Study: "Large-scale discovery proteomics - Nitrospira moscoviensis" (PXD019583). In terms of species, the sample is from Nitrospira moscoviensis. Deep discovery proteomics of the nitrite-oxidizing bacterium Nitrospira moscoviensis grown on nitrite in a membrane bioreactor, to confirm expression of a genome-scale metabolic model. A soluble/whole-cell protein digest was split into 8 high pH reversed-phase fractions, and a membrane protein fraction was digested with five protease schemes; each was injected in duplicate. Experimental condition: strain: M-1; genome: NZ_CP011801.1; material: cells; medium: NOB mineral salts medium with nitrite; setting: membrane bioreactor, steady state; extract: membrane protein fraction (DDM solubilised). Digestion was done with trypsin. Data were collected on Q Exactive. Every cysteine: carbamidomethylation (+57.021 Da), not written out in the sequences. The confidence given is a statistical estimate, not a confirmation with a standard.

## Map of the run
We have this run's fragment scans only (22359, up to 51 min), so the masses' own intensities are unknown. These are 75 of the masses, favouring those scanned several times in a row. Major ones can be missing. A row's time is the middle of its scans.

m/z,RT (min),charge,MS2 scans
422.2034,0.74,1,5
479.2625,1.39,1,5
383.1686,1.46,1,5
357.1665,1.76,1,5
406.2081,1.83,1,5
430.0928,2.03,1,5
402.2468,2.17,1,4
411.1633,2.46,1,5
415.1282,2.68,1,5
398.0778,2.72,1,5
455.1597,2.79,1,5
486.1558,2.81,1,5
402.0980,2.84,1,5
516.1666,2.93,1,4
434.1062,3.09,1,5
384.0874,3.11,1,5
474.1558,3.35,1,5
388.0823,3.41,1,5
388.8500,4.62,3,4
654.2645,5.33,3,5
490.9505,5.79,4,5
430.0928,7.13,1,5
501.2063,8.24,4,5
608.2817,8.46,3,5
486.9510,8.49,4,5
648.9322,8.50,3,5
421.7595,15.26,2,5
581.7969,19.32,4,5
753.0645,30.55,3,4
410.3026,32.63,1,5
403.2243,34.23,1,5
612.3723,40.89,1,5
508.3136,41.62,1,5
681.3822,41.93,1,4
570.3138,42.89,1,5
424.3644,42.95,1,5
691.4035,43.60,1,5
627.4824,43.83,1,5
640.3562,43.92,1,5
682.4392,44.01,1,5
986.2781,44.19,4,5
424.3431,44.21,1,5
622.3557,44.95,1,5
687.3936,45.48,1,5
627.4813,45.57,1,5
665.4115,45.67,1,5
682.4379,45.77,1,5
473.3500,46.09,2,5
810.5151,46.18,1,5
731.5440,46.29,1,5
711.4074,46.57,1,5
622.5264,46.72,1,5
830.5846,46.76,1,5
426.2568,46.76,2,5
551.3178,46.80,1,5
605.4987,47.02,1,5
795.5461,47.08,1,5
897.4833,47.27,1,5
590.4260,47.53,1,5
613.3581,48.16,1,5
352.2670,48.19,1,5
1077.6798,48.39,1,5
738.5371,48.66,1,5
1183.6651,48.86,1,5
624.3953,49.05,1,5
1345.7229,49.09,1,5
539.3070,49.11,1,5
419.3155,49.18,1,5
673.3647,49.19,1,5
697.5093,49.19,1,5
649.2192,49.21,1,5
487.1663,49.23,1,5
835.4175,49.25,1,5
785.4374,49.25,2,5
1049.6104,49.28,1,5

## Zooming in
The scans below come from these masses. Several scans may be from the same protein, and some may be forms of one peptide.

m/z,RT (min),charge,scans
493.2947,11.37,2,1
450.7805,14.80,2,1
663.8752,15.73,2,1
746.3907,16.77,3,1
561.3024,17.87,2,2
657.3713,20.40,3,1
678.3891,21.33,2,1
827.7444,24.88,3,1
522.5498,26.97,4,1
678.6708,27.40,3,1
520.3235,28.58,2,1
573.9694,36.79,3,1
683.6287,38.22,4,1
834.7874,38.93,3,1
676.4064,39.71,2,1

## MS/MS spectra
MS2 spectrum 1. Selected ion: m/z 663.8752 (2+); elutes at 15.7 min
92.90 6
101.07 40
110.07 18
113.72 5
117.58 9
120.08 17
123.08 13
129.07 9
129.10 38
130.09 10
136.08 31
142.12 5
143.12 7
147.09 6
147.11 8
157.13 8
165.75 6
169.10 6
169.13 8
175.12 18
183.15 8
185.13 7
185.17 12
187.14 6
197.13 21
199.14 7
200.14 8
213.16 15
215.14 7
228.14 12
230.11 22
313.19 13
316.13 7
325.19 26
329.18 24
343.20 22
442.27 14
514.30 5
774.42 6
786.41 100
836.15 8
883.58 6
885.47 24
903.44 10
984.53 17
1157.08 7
Interpretation: ITQVVPVASQER (probable)
Source protein: NADH-quinone oxidoreductase, membrane subunit M (nuoM, A0A0K2G7K9)
Assignments:
  175.12 y1 +R
  786.41 y7
  215.14 b2 +IT
  343.20 b3 +Q
  442.27 b4 +V
  197.13 b2-18
  325.19 b3-18
  187.14 a2
  329.18 internal TQV
  101.07 immonium Q

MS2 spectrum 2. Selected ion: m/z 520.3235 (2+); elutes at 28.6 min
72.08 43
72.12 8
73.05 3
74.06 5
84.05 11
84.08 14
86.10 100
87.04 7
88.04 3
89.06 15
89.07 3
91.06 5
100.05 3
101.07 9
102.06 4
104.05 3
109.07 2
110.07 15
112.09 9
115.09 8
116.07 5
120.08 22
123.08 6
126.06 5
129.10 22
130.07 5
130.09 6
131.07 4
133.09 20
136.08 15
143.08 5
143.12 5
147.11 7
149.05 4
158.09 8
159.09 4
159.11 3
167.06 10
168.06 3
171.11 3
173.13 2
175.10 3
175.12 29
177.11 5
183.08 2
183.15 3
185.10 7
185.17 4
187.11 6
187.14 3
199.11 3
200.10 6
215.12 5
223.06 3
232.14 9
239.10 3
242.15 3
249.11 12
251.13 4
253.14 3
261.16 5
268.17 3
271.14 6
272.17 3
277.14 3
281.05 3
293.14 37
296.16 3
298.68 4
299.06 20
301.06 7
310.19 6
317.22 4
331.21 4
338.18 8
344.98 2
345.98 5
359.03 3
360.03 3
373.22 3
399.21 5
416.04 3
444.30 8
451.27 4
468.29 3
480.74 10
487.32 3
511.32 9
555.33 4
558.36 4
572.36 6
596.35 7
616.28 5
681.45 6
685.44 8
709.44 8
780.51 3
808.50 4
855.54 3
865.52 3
Interpretation: [Formyl]-RGLLQLVGR (probable)
Source protein: Small ribosomal subunit protein uS15 (rpsO, A0A0K2GIR7)
Assignments:
  175.12 y1 +R
  232.14 y2 +G
  331.21 y3 +V
  444.30 y4 +L
  572.36 y5 +Q
  685.44 y6 +L
  855.54 y8 +GL
  185.10 b1 +[Formyl]-R
  468.29 b4 +GLL
  596.35 b5 +Q
  298.68 b5^2+
  709.44 b6 +L
  808.50 b7 +V
  865.52 b8 +G
  158.09 y1-17
  555.33 y5-17
  338.18 b3-17
  451.27 b4-17
  681.45 a6
  780.51 a7
  511.32 precursor-18^2+
  72.08 immonium V
  84.05 immonium Q-17
  86.10 immonium L/I
  101.07 immonium Q
  112.09 immonium R-17

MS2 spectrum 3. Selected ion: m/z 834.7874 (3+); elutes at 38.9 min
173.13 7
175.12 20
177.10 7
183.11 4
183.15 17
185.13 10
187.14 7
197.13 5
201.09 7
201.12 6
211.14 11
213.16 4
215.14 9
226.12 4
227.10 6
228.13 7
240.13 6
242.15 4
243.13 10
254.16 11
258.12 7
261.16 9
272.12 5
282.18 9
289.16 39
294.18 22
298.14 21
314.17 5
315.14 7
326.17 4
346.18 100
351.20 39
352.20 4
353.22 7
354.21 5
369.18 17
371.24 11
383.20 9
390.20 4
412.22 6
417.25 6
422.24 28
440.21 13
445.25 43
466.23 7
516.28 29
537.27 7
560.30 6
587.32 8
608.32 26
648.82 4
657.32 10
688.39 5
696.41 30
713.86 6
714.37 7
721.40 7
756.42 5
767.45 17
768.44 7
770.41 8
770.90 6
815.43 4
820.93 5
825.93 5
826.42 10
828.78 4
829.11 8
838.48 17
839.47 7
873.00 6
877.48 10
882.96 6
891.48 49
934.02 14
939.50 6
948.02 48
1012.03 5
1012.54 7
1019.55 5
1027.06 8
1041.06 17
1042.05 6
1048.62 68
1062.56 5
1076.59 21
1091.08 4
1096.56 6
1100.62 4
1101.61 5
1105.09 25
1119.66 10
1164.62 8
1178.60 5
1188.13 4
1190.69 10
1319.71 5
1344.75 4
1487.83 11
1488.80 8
Interpretation: RPESLTSREQEILELIWAGFK (secure)
Source protein: Transcriptional regulator, LuxR family (NITMOv2_4457, A0A0K2GIR6)
Assignments:
  294.18 y2 +FK
  351.20 y3 +G
  422.24 y4 +A
  608.32 y5 +W
  721.40 y6 +I
  254.16 b2 +RP
  383.20 b3 +E
  657.32 b11^2+
  713.86 b12^2+ +I
  770.41 b13^2+ +L
  891.48 b15^2+ +EL
  948.02 b16^2+ +I
  1041.06 b17^2+ +W
  1076.59 b18^2+ +A
  1105.09 b19^2+ +G
  1164.62 y20-18^2+
  648.82 b11-17^2+
  825.93 b14-18^2+
  826.42 b14-17^2+
  882.96 b15-17^2+
  939.50 b16-17^2+
  1096.56 b19-17^2+
  828.78 precursor-18^3+
  829.11 precursor-17^3+
  315.14 internal WAG
  714.37 b12^2+ isotope

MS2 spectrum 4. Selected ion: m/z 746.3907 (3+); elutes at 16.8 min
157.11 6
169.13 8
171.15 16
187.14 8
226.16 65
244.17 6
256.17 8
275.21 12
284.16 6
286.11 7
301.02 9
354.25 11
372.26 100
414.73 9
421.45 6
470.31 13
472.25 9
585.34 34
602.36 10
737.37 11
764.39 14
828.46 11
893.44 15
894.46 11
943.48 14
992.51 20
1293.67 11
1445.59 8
Interpretation: none found

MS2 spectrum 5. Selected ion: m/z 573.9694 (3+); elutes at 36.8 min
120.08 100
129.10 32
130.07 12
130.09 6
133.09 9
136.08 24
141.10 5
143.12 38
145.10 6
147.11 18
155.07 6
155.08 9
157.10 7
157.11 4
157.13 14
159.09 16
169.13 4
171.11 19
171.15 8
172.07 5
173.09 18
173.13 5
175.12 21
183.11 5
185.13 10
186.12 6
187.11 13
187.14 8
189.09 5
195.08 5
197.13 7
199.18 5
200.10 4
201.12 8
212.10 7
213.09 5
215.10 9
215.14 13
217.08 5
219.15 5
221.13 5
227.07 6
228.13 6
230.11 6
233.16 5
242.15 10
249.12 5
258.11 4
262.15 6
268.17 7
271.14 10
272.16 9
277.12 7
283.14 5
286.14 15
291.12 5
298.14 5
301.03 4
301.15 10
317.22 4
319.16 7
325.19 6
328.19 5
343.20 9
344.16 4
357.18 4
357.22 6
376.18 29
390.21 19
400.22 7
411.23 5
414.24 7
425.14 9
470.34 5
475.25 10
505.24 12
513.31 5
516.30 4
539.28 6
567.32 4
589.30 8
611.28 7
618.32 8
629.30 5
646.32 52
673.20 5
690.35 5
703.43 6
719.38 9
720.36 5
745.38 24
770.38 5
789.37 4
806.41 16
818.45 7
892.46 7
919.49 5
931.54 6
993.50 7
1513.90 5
Interpretation: GAITAVVDTFVGNVGGDK (secure)
Source protein: Group 1 truncated hemoglobin (NITMOv2_1993, A0A0K2GBU2)
Assignments:
  147.11 y1 +K
  319.16 y3 +GD
  376.18 y4 +G
  475.25 y5 +V
  589.30 y6 +N
  646.32 y7 +G
  745.38 y8 +V
  892.46 y9 +F
  993.50 y10 +T
  242.15 b3 +GAI
  343.20 b4 +T
  414.24 b5 +A
  513.31 b6 +V
  129.10 y1-18
  130.09 y1-17
  301.15 y3-18
  629.30 y7-17
  325.19 b4-18
  271.14 internal VGN
  272.16 internal TAV
  357.22 internal AITA
  120.08 immonium F

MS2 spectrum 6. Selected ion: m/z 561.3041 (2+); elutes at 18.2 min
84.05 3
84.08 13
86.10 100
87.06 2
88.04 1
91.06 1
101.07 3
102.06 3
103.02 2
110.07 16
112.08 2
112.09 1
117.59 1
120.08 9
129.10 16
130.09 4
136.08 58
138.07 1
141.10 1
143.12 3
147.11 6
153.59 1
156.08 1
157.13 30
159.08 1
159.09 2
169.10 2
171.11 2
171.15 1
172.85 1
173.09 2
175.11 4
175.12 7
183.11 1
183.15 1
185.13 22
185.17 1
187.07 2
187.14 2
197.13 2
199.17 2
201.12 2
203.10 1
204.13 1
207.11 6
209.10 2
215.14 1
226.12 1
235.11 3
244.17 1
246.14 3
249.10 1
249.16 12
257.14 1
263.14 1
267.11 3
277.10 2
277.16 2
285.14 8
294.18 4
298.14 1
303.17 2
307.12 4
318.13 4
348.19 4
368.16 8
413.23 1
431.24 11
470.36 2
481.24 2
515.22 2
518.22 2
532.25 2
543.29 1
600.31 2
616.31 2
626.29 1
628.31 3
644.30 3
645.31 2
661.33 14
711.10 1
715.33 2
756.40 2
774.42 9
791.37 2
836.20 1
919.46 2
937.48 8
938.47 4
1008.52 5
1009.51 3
Interpretation: IAYLTEHFK (secure)
Source protein: Small ribosomal subunit protein uS15 (rpsO, A0A0K2GIR7)
Assignments:
  147.11 y1 +K
  294.18 y2 +F
  431.24 y3 +H
  661.33 y5 +TE
  774.42 y6 +L
  937.48 y7 +Y
  1008.52 y8 +A
  185.13 b2 +IA
  348.19 b3 +Y
  129.10 y1-18
  130.09 y1-17
  277.16 y2-17
  413.23 y3-18
  644.30 y5-17
  756.40 y6-18
  157.13 a2
  187.14 internal LT-28
  197.13 internal LT-18
  207.11 internal AY-28
  215.14 internal LT
  235.11 internal AY
  249.10 internal EH-18
  257.14 internal HF-28
  267.11 internal EH
  285.14 internal HF
  368.16 internal TEH
  481.24 internal LTEH
  515.22 internal TEHF
  84.05 immonium E-18
  84.08 immonium K-17
  86.10 immonium L/I
  102.06 immonium E
  110.07 immonium H
  120.08 immonium F
  136.08 immonium Y

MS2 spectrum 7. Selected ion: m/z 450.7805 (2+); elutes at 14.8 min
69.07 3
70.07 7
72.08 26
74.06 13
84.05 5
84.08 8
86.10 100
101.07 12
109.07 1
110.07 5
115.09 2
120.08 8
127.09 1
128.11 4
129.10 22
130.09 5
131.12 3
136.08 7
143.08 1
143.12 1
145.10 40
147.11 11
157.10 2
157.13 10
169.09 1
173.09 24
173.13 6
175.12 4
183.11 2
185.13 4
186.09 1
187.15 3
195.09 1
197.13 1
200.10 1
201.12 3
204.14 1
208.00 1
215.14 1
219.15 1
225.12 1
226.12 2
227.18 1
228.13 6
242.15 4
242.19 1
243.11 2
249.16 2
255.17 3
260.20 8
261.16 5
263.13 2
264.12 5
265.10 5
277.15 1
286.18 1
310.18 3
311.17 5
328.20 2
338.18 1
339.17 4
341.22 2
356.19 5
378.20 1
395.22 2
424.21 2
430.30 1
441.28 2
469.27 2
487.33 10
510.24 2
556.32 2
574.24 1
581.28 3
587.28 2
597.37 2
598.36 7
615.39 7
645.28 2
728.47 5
Interpretation: TAIQGGILK (secure)
Source protein: Transcriptional regulator, LuxR family (NITMOv2_4457, A0A0K2GIR6)
Assignments:
  147.11 y1 +K
  260.20 y2 +L
  430.30 y4 +GI
  487.33 y5 +G
  615.39 y6 +Q
  728.47 y7 +I
  173.09 b2 +TA
  286.18 b3 +I
  129.10 y1-18
  130.09 y1-17
  242.19 y2-18
  598.36 y6-17
  74.06 a1
  145.10 a2
  157.13 internal AI-28
  185.13 internal AI
  186.09 internal QG
  227.18 internal IL
  228.13 internal GGI
  242.15 internal IQ
  243.11 internal QGG
  341.22 internal GGIL
  356.19 internal IQGG
  84.05 immonium Q-17
  84.08 immonium K-17
  86.10 immonium L/I
  101.07 immonium Q

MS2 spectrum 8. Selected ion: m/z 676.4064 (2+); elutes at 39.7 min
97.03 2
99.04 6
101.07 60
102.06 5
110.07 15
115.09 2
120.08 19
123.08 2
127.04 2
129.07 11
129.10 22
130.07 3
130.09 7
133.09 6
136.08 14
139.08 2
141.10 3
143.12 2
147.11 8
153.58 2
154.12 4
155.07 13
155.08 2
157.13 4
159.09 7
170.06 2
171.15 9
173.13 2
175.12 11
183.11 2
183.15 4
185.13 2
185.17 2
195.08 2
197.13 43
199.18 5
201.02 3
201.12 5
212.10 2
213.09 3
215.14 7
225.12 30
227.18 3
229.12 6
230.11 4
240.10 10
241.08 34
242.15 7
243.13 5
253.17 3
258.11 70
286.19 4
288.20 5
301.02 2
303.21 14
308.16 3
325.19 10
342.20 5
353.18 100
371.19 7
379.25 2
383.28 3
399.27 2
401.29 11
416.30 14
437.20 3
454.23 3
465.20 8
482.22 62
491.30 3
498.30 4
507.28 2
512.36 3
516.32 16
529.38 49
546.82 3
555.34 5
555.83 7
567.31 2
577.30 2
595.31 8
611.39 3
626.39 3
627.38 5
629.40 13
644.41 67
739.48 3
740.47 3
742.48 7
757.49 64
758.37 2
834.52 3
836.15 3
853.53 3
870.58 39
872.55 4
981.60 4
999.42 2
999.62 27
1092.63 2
Interpretation: [Gln->pyro-Glu]-QIQELIDLLRK (probable)
Source protein: Biotin carboxyl carrier protein of acetyl-CoA carboxylase (accB, A0A0K2GC14)
Assignments:
  147.11 y1 +K
  303.21 y2 +R
  416.30 y3 +L
  529.38 y4 +L
  644.41 y5 +D
  757.49 y6 +I
  379.25 y6^2+
  870.58 y7 +L
  999.62 y8 +E
  225.12 b2 +[Gln->pyro-Glu]-QI
  353.18 b3 +Q
  482.22 b4 +E
  595.31 b5 +L
  129.10 y1-18
  130.09 y1-17
  286.19 y2-17
  399.27 y3-17
  512.36 y4-17
  626.39 y5-18
  627.38 y5-17
  739.48 y6-18
  740.47 y6-17
  981.60 y8-18
  555.34 y9-18^2+
  555.83 y9-17^2+
  465.20 b4-17
  577.30 b5-18
  197.13 a2
  325.19 a3
  454.23 a4
  199.18 internal LI-28
  201.12 internal ID-28
  215.14 internal EL-28
  227.18 internal LI
  229.12 internal ID
  230.11 internal QE-28
  240.10 internal QE-18
  242.15 internal IQ
  243.13 internal EL
  258.11 internal QE
  342.20 internal LID
  371.19 internal IQE
  383.28 internal LLR
  498.30 internal DLLR
  101.07 immonium Q
  102.06 immonium E

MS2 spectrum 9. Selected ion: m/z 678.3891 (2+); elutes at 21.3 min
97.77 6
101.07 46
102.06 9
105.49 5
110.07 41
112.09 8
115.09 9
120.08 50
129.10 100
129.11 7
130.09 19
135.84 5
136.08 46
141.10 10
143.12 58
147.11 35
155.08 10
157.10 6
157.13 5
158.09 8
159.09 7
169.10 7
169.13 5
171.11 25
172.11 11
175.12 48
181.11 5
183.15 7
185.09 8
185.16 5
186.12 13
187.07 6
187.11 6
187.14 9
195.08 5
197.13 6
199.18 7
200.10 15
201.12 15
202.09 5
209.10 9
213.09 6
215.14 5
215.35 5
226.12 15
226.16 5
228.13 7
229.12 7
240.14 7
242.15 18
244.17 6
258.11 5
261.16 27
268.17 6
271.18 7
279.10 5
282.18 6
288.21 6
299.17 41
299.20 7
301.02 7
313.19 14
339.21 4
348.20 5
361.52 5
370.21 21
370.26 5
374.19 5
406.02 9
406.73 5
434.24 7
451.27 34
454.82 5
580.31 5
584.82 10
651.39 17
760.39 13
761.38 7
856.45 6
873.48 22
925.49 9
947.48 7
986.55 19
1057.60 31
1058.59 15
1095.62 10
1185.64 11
Interpretation: AVQALIDRLDNK (secure)
Source protein: D-arabinose 5-phosphate isomerase (kdsD, A0A0K2GFH1)
Assignments:
  147.11 y1 +K
  261.16 y2 +N
  760.39 y6
  873.48 y7 +I
  1057.60 y9 +AL
  171.11 b2 +AV
  299.17 b3 +Q
  370.21 b4 +A
  1095.62 b10
  129.10 y1-18
  130.09 y1-17
  856.45 y7-17
  584.82 y10-17^2+
  143.12 a2
  271.18 a3
  313.19 internal QAL
  101.07 immonium Q
  112.09 immonium R-17

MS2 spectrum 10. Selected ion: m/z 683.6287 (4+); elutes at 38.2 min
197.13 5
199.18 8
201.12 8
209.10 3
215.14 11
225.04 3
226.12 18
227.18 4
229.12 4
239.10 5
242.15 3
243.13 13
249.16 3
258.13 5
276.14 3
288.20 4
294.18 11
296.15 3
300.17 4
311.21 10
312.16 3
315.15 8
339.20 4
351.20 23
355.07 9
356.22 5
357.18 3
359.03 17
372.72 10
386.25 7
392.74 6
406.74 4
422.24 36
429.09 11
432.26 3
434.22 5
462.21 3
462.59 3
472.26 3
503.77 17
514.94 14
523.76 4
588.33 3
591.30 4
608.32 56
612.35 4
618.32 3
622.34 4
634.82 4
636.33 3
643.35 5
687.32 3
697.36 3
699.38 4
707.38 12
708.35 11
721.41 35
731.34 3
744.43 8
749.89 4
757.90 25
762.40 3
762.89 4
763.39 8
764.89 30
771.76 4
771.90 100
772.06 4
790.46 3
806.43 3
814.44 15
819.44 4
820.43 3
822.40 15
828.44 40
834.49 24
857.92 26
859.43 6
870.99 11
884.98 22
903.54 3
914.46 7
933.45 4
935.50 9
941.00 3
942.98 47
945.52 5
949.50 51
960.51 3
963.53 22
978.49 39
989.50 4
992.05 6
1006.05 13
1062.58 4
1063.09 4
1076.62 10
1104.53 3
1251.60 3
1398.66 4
Relative to scan 3, this peptide measures about 229.15 Da heavier. The peaks in common include scan 3's y2, y3, y4, y5 and y6. Shifted by that mass, divided by the ion's charge: scan 3's b3 to 612.35 (b5 here), b11^2+ to 771.90 (b13^2+ here), b12^2+ to 828.44 (b14^2+ here), b13^2+ to 884.98 (b15^2+ here), b15^2+ to 1006.05 (b17^2+ here).
Interpretation: TKRPESLTSREQEILELIWAGFK (secure)
Source protein: Transcriptional regulator, LuxR family (NITMOv2_4457, A0A0K2GIR6)
Assignments:
  294.18 y2 +FK
  351.20 y3 +G
  422.24 y4 +A
  608.32 y5 +W
  721.41 y6 +I
  834.49 y7 +L
  963.53 y8 +E
  1076.62 y9 +L
  960.51 y16^2+
  386.25 b3 +TKR
  612.35 b5 +PE
  699.38 b6 +S
  406.74 b7^2+ +L
  643.35 b11^2+
  707.38 b12^2+ +Q
  771.90 b13^2+ +E
  514.94 b13^3+
  828.44 b14^2+ +I
  884.98 b15^2+ +L
  949.50 b16^2+ +E
  1006.05 b17^2+ +L
  296.15 y5-17^2+
  945.52 y8-18
  762.89 b13-18^2+
  763.39 b13-17^2+
  819.44 b14-18^2+
  941.00 b16-17^2+
  197.13 internal LT-18
  199.18 internal IL-28
  201.12 internal SL
  215.14 internal LT
  227.18 internal IL
  243.13 internal EI
  258.13 internal WA
  276.14 internal AGF
  300.17 internal IW
  315.15 internal WAG
  356.22 internal EIL
  462.21 internal WAGF

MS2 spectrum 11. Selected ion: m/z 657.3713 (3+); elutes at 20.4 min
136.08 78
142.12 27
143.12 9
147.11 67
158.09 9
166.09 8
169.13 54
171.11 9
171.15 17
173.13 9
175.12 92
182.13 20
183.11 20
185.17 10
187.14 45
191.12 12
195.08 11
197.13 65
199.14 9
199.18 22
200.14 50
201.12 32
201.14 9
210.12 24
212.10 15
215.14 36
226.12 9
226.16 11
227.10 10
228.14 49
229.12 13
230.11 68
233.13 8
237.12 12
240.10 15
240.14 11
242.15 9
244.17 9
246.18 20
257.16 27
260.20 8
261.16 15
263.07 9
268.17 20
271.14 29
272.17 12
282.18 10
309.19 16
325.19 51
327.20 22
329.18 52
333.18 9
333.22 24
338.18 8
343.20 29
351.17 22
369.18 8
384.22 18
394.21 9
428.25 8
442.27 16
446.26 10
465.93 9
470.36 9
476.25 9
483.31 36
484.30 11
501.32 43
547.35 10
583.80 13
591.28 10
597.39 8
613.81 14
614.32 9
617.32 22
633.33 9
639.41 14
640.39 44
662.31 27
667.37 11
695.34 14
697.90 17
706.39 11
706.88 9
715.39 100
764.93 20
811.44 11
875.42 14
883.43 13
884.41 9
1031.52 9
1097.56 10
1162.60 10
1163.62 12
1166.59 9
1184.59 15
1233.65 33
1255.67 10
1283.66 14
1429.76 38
Against scan 1, the neutral mass is about 643.36 Da heavier. Shared peaks include scan 1's b2, b3 and b4. Moved by the same mass: that scan's y7 to 1429.76 (y13 here).
Interpretation: ITQVVPVASQERDTLSVK (secure)
Source protein: NADH-quinone oxidoreductase, membrane subunit M (nuoM, A0A0K2G7K9)
Assignments:
  147.11 y1 +K
  246.18 y2 +V
  333.22 y3 +S
  547.35 y5 +TL
  1162.60 y10
  1233.65 y11 +A
  617.32 y11^2+
  1429.76 y13 +PV
  715.39 y13^2+
  764.93 y14^2+ +V
  215.14 b2 +IT
  343.20 b3 +Q
  442.27 b4 +V
  706.39 y13-18^2+
  706.88 y13-17^2+
  197.13 b2-18
  325.19 b3-18
  187.14 a2
  268.17 internal PVA
  327.20 internal QVV
  329.18 internal TQV
  428.25 internal TQVV

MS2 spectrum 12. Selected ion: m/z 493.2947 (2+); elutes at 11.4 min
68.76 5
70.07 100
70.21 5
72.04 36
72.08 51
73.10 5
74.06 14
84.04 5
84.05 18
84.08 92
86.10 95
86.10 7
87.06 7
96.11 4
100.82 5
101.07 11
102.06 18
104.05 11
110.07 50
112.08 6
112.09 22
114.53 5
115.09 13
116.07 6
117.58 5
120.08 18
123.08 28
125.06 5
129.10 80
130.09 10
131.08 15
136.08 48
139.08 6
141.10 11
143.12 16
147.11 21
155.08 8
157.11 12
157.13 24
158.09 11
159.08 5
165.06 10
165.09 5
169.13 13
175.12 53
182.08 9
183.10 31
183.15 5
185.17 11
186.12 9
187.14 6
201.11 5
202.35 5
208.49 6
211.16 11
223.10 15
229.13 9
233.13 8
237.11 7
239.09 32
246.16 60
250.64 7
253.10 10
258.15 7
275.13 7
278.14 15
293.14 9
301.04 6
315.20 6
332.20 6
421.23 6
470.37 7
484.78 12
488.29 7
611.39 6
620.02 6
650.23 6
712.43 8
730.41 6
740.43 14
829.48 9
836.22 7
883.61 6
Interpretation: RVLEIEAR (secure)
Source protein: D-arabinose 5-phosphate isomerase (kdsD, A0A0K2GFH1)
Assignments:
  175.12 y1 +R
  246.16 y2 +A
  488.29 y4 +IE
  730.41 y6 +LE
  829.48 y7 +V
  611.39 b5
  740.43 b6 +E
  157.11 y1-18
  158.09 y1-17
  229.13 y2-17
  484.78 precursor-17^2+
  72.08 immonium V
  84.05 immonium E-18
  86.10 immonium L/I
  102.06 immonium E
  112.09 immonium R-17

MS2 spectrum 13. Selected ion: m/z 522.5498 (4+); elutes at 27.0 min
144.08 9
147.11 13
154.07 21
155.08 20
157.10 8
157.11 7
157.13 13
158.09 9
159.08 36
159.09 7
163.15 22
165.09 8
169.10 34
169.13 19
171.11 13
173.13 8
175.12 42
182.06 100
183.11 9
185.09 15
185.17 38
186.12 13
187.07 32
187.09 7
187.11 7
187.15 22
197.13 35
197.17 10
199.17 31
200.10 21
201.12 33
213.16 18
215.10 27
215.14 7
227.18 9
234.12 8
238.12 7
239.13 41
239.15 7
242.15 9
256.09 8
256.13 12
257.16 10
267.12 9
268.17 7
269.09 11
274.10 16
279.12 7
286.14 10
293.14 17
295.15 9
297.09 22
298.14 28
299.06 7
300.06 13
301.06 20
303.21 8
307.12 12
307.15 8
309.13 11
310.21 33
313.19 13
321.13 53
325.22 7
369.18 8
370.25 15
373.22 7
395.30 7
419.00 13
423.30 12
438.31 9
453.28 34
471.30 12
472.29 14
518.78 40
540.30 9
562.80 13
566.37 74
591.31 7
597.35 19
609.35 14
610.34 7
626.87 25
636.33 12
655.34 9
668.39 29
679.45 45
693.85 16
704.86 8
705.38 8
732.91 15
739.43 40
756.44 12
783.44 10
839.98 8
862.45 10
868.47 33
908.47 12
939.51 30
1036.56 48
Interpretation: AGKPVILVDASPAEAAFFRK (secure)
Source protein: Cytochrome (NITMOv2_4827, A0A0K2GJR4)
Assignments:
  147.11 y1 +K
  303.21 y2 +R
  597.35 y4 +FF
  668.39 y5 +A
  739.43 y6 +A
  868.47 y7 +E
  939.51 y8 +A
  1036.56 y9 +P
  518.78 y9^2+
  655.34 y12^2+ +DAS
  704.86 y13^2+ +V
  257.16 b3 +AGK
  453.28 b5 +PV
  566.37 b6 +I
  679.45 b7 +L
  239.15 b3-18
  169.10 b4-17^2+
  238.12 internal ASP-18
  256.09 internal DAS-18
  256.13 internal ASP
  274.10 internal DAS
  286.14 internal VDA
  298.14 internal PAE
  310.21 internal PVI
  325.22 internal KPV
  369.18 internal PAEA
  423.30 internal PVIL
  438.31 internal KPVI

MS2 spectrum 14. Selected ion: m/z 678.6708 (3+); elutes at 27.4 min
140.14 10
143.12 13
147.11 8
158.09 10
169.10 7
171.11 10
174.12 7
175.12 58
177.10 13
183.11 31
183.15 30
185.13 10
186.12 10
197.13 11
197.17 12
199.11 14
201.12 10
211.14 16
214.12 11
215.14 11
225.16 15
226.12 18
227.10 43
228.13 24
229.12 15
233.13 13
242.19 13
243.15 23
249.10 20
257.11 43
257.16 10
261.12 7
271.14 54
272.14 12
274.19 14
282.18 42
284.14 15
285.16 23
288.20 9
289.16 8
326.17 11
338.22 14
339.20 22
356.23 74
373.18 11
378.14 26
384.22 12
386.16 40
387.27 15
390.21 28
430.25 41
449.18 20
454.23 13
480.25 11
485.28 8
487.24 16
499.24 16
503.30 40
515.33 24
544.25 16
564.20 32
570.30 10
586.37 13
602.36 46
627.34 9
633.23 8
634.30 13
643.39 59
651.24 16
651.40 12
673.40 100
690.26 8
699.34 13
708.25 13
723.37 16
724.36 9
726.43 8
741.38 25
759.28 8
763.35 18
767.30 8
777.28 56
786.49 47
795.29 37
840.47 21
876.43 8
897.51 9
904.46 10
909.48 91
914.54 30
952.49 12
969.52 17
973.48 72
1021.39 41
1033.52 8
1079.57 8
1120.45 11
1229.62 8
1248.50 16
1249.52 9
Interpretation: [Gln->pyro-Glu]-QHEADSGSPEVQIAVLTNR (secure)
Source protein: Small ribosomal subunit protein uS15 (rpsO, A0A0K2GIR7)
Assignments:
  175.12 y1 +R
  289.16 y2 +N
  390.21 y3 +T
  503.30 y4 +L
  602.36 y5 +V
  673.40 y6 +A
  786.49 y7 +I
  914.54 y8 +Q
  249.10 b2 +[Gln->pyro-Glu]-QH
  378.14 b3 +E
  449.18 b4 +A
  564.20 b5 +D
  651.24 b6 +S
  708.25 b7 +G
  795.29 b8 +S
  1021.39 b10 +PE
  1120.45 b11 +V
  158.09 y1-17
  272.14 y2-17
  373.18 y3-17
  243.15 y4-18^2+
  897.51 y8-17
  633.23 b6-18
  690.26 b7-18
  777.28 b8-18
  767.30 a8
  326.17 internal PEV
  454.23 internal PEVQ

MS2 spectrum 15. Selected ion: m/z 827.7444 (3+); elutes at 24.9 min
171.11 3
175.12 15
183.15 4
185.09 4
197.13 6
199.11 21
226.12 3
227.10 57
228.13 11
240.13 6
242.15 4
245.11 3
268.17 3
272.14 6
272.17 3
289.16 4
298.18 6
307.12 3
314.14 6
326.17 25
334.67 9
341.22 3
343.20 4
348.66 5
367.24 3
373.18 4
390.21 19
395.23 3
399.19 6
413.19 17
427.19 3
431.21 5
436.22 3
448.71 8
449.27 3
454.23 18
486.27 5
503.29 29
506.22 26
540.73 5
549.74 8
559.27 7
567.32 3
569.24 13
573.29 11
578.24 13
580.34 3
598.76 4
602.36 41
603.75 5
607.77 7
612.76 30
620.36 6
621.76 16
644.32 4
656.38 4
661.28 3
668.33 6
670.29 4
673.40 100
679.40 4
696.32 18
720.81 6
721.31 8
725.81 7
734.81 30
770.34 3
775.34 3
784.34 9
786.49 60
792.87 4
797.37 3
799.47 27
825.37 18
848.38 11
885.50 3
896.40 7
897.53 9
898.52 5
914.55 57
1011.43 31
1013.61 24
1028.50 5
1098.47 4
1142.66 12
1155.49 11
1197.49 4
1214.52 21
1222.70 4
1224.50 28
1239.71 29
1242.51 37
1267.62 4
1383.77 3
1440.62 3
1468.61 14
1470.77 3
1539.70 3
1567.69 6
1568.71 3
Compared with scan 14, this peptide measures about 447.22 Da heavier. Recurring here: scan 14's y1, y2, y3, y4, y5, y6, y7 and y8. Shifted by that mass: scan 14's b2 to 696.32 (b5 here), b3 to 825.37 (b6 here), b4 to 896.40 (b7 here), b5 to 1011.43 (b8 here), b6 to 1098.47 (b9 here).
Interpretation: [Gln->pyro-Glu]-QYRQHEADSGSPEVQIAVLTNR (secure)
Source protein: Small ribosomal subunit protein uS15 (rpsO, A0A0K2GIR7)
Assignments:
  175.12 y1 +R
  289.16 y2 +N
  390.21 y3 +T
  503.29 y4 +L
  602.36 y5 +V
  673.40 y6 +A
  786.49 y7 +I
  914.55 y8 +Q
  1013.61 y9 +V
  1142.66 y10 +E
  1239.71 y11 +P
  620.36 y11^2+
  1383.77 y13 +GS
  431.21 b3 +[Gln->pyro-Glu]-QYR
  559.27 b4 +Q
  696.32 b5 +H
  348.66 b5^2+
  825.37 b6 +E
  413.19 b6^2+
  896.40 b7 +A
  448.71 b7^2+
  1011.43 b8 +D
  506.22 b8^2+
  1098.47 b9 +S
  549.74 b9^2+
  1155.49 b10 +G
  578.24 b10^2+
  1242.51 b11 +S
  621.76 b11^2+
  670.29 b12^2+ +P
  1468.61 b13 +E
  734.81 b13^2+
  1567.69 b14 +V
  784.34 b14^2+
  848.38 b15^2+ +Q
  272.14 y2-17
  373.18 y3-17
  486.27 y4-17
  540.73 b9-18^2+
  569.24 b10-18^2+
  1224.50 b11-18
  612.76 b11-18^2+
  661.28 b12-18^2+
  725.81 b13-18^2+
  775.34 b14-18^2+
  668.33 a5
  797.37 a6
  1214.52 a11
  1440.62 a13
  171.11 internal AV
  185.09 internal SP
  199.11 internal PE-28
  227.10 internal PE
  228.13 internal VQ
  242.15 internal QI
  314.14 internal SPE
  326.17 internal PEV
  341.22 internal VQI
  454.23 internal PEVQ
  567.32 internal PEVQI

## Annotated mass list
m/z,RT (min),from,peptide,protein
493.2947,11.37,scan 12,RVLEIEAR,kdsD
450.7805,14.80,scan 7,TAIQGGILK,"Transcriptional regulator, LuxR family (A0A0K2GIR6)"
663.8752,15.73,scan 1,ITQVVPVASQER,nuoM
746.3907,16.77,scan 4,unlabelled,-
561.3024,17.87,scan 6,IAYLTEHFK,rpsO
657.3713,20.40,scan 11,ITQVVPVASQERDTLSVK,nuoM
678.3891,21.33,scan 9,AVQALIDRLDNK,kdsD
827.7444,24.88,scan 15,[Gln->pyro-Glu]-QYRQHEADSGSPEVQIAVLTNR,rpsO
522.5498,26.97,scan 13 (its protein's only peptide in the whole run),AGKPVILVDASPAEAAFFRK,Cytochrome (A0A0K2GJR4) (rests on one peptide)
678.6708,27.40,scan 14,[Gln->pyro-Glu]-QHEADSGSPEVQIAVLTNR,rpsO
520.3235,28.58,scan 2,[Formyl]-RGLLQLVGR,rpsO
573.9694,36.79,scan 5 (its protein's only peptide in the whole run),GAITAVVDTFVGNVGGDK,Group 1 truncated hemoglobin (A0A0K2GBU2) (rests on one peptide)
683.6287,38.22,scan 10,TKRPESLTSREQEILELIWAGFK,"Transcriptional regulator, LuxR family (A0A0K2GIR6)"
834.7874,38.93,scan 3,RPESLTSREQEILELIWAGFK,"Transcriptional regulator, LuxR family (A0A0K2GIR6)"
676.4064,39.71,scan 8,[Gln->pyro-Glu]-QIQELIDLLRK,accB

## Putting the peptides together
- Scans 1 and 11: 2 peptides of NADH-quinone oxidoreductase, membrane subunit M (nuoM, A0A0K2G7K9). These scans cover residues 532-549 of its 568 residues.
- Scans 2, 6, 14 and 15: 4 peptides of Small ribosomal subunit protein uS15 (rpsO, A0A0K2GIR7). These scans cover residues 14-44 and 54-62 of its 89 residues.
- Scans 3, 7 and 10: 3 peptides of Transcriptional regulator, LuxR family (NITMOv2_4457, A0A0K2GIR6). These scans cover residues 23-45 and 82-90 of its 92 residues.
- Scans 9 and 12: 2 peptides of D-arabinose 5-phosphate isomerase (kdsD, A0A0K2GFH1). These scans cover residues 31-50 of its 342 residues.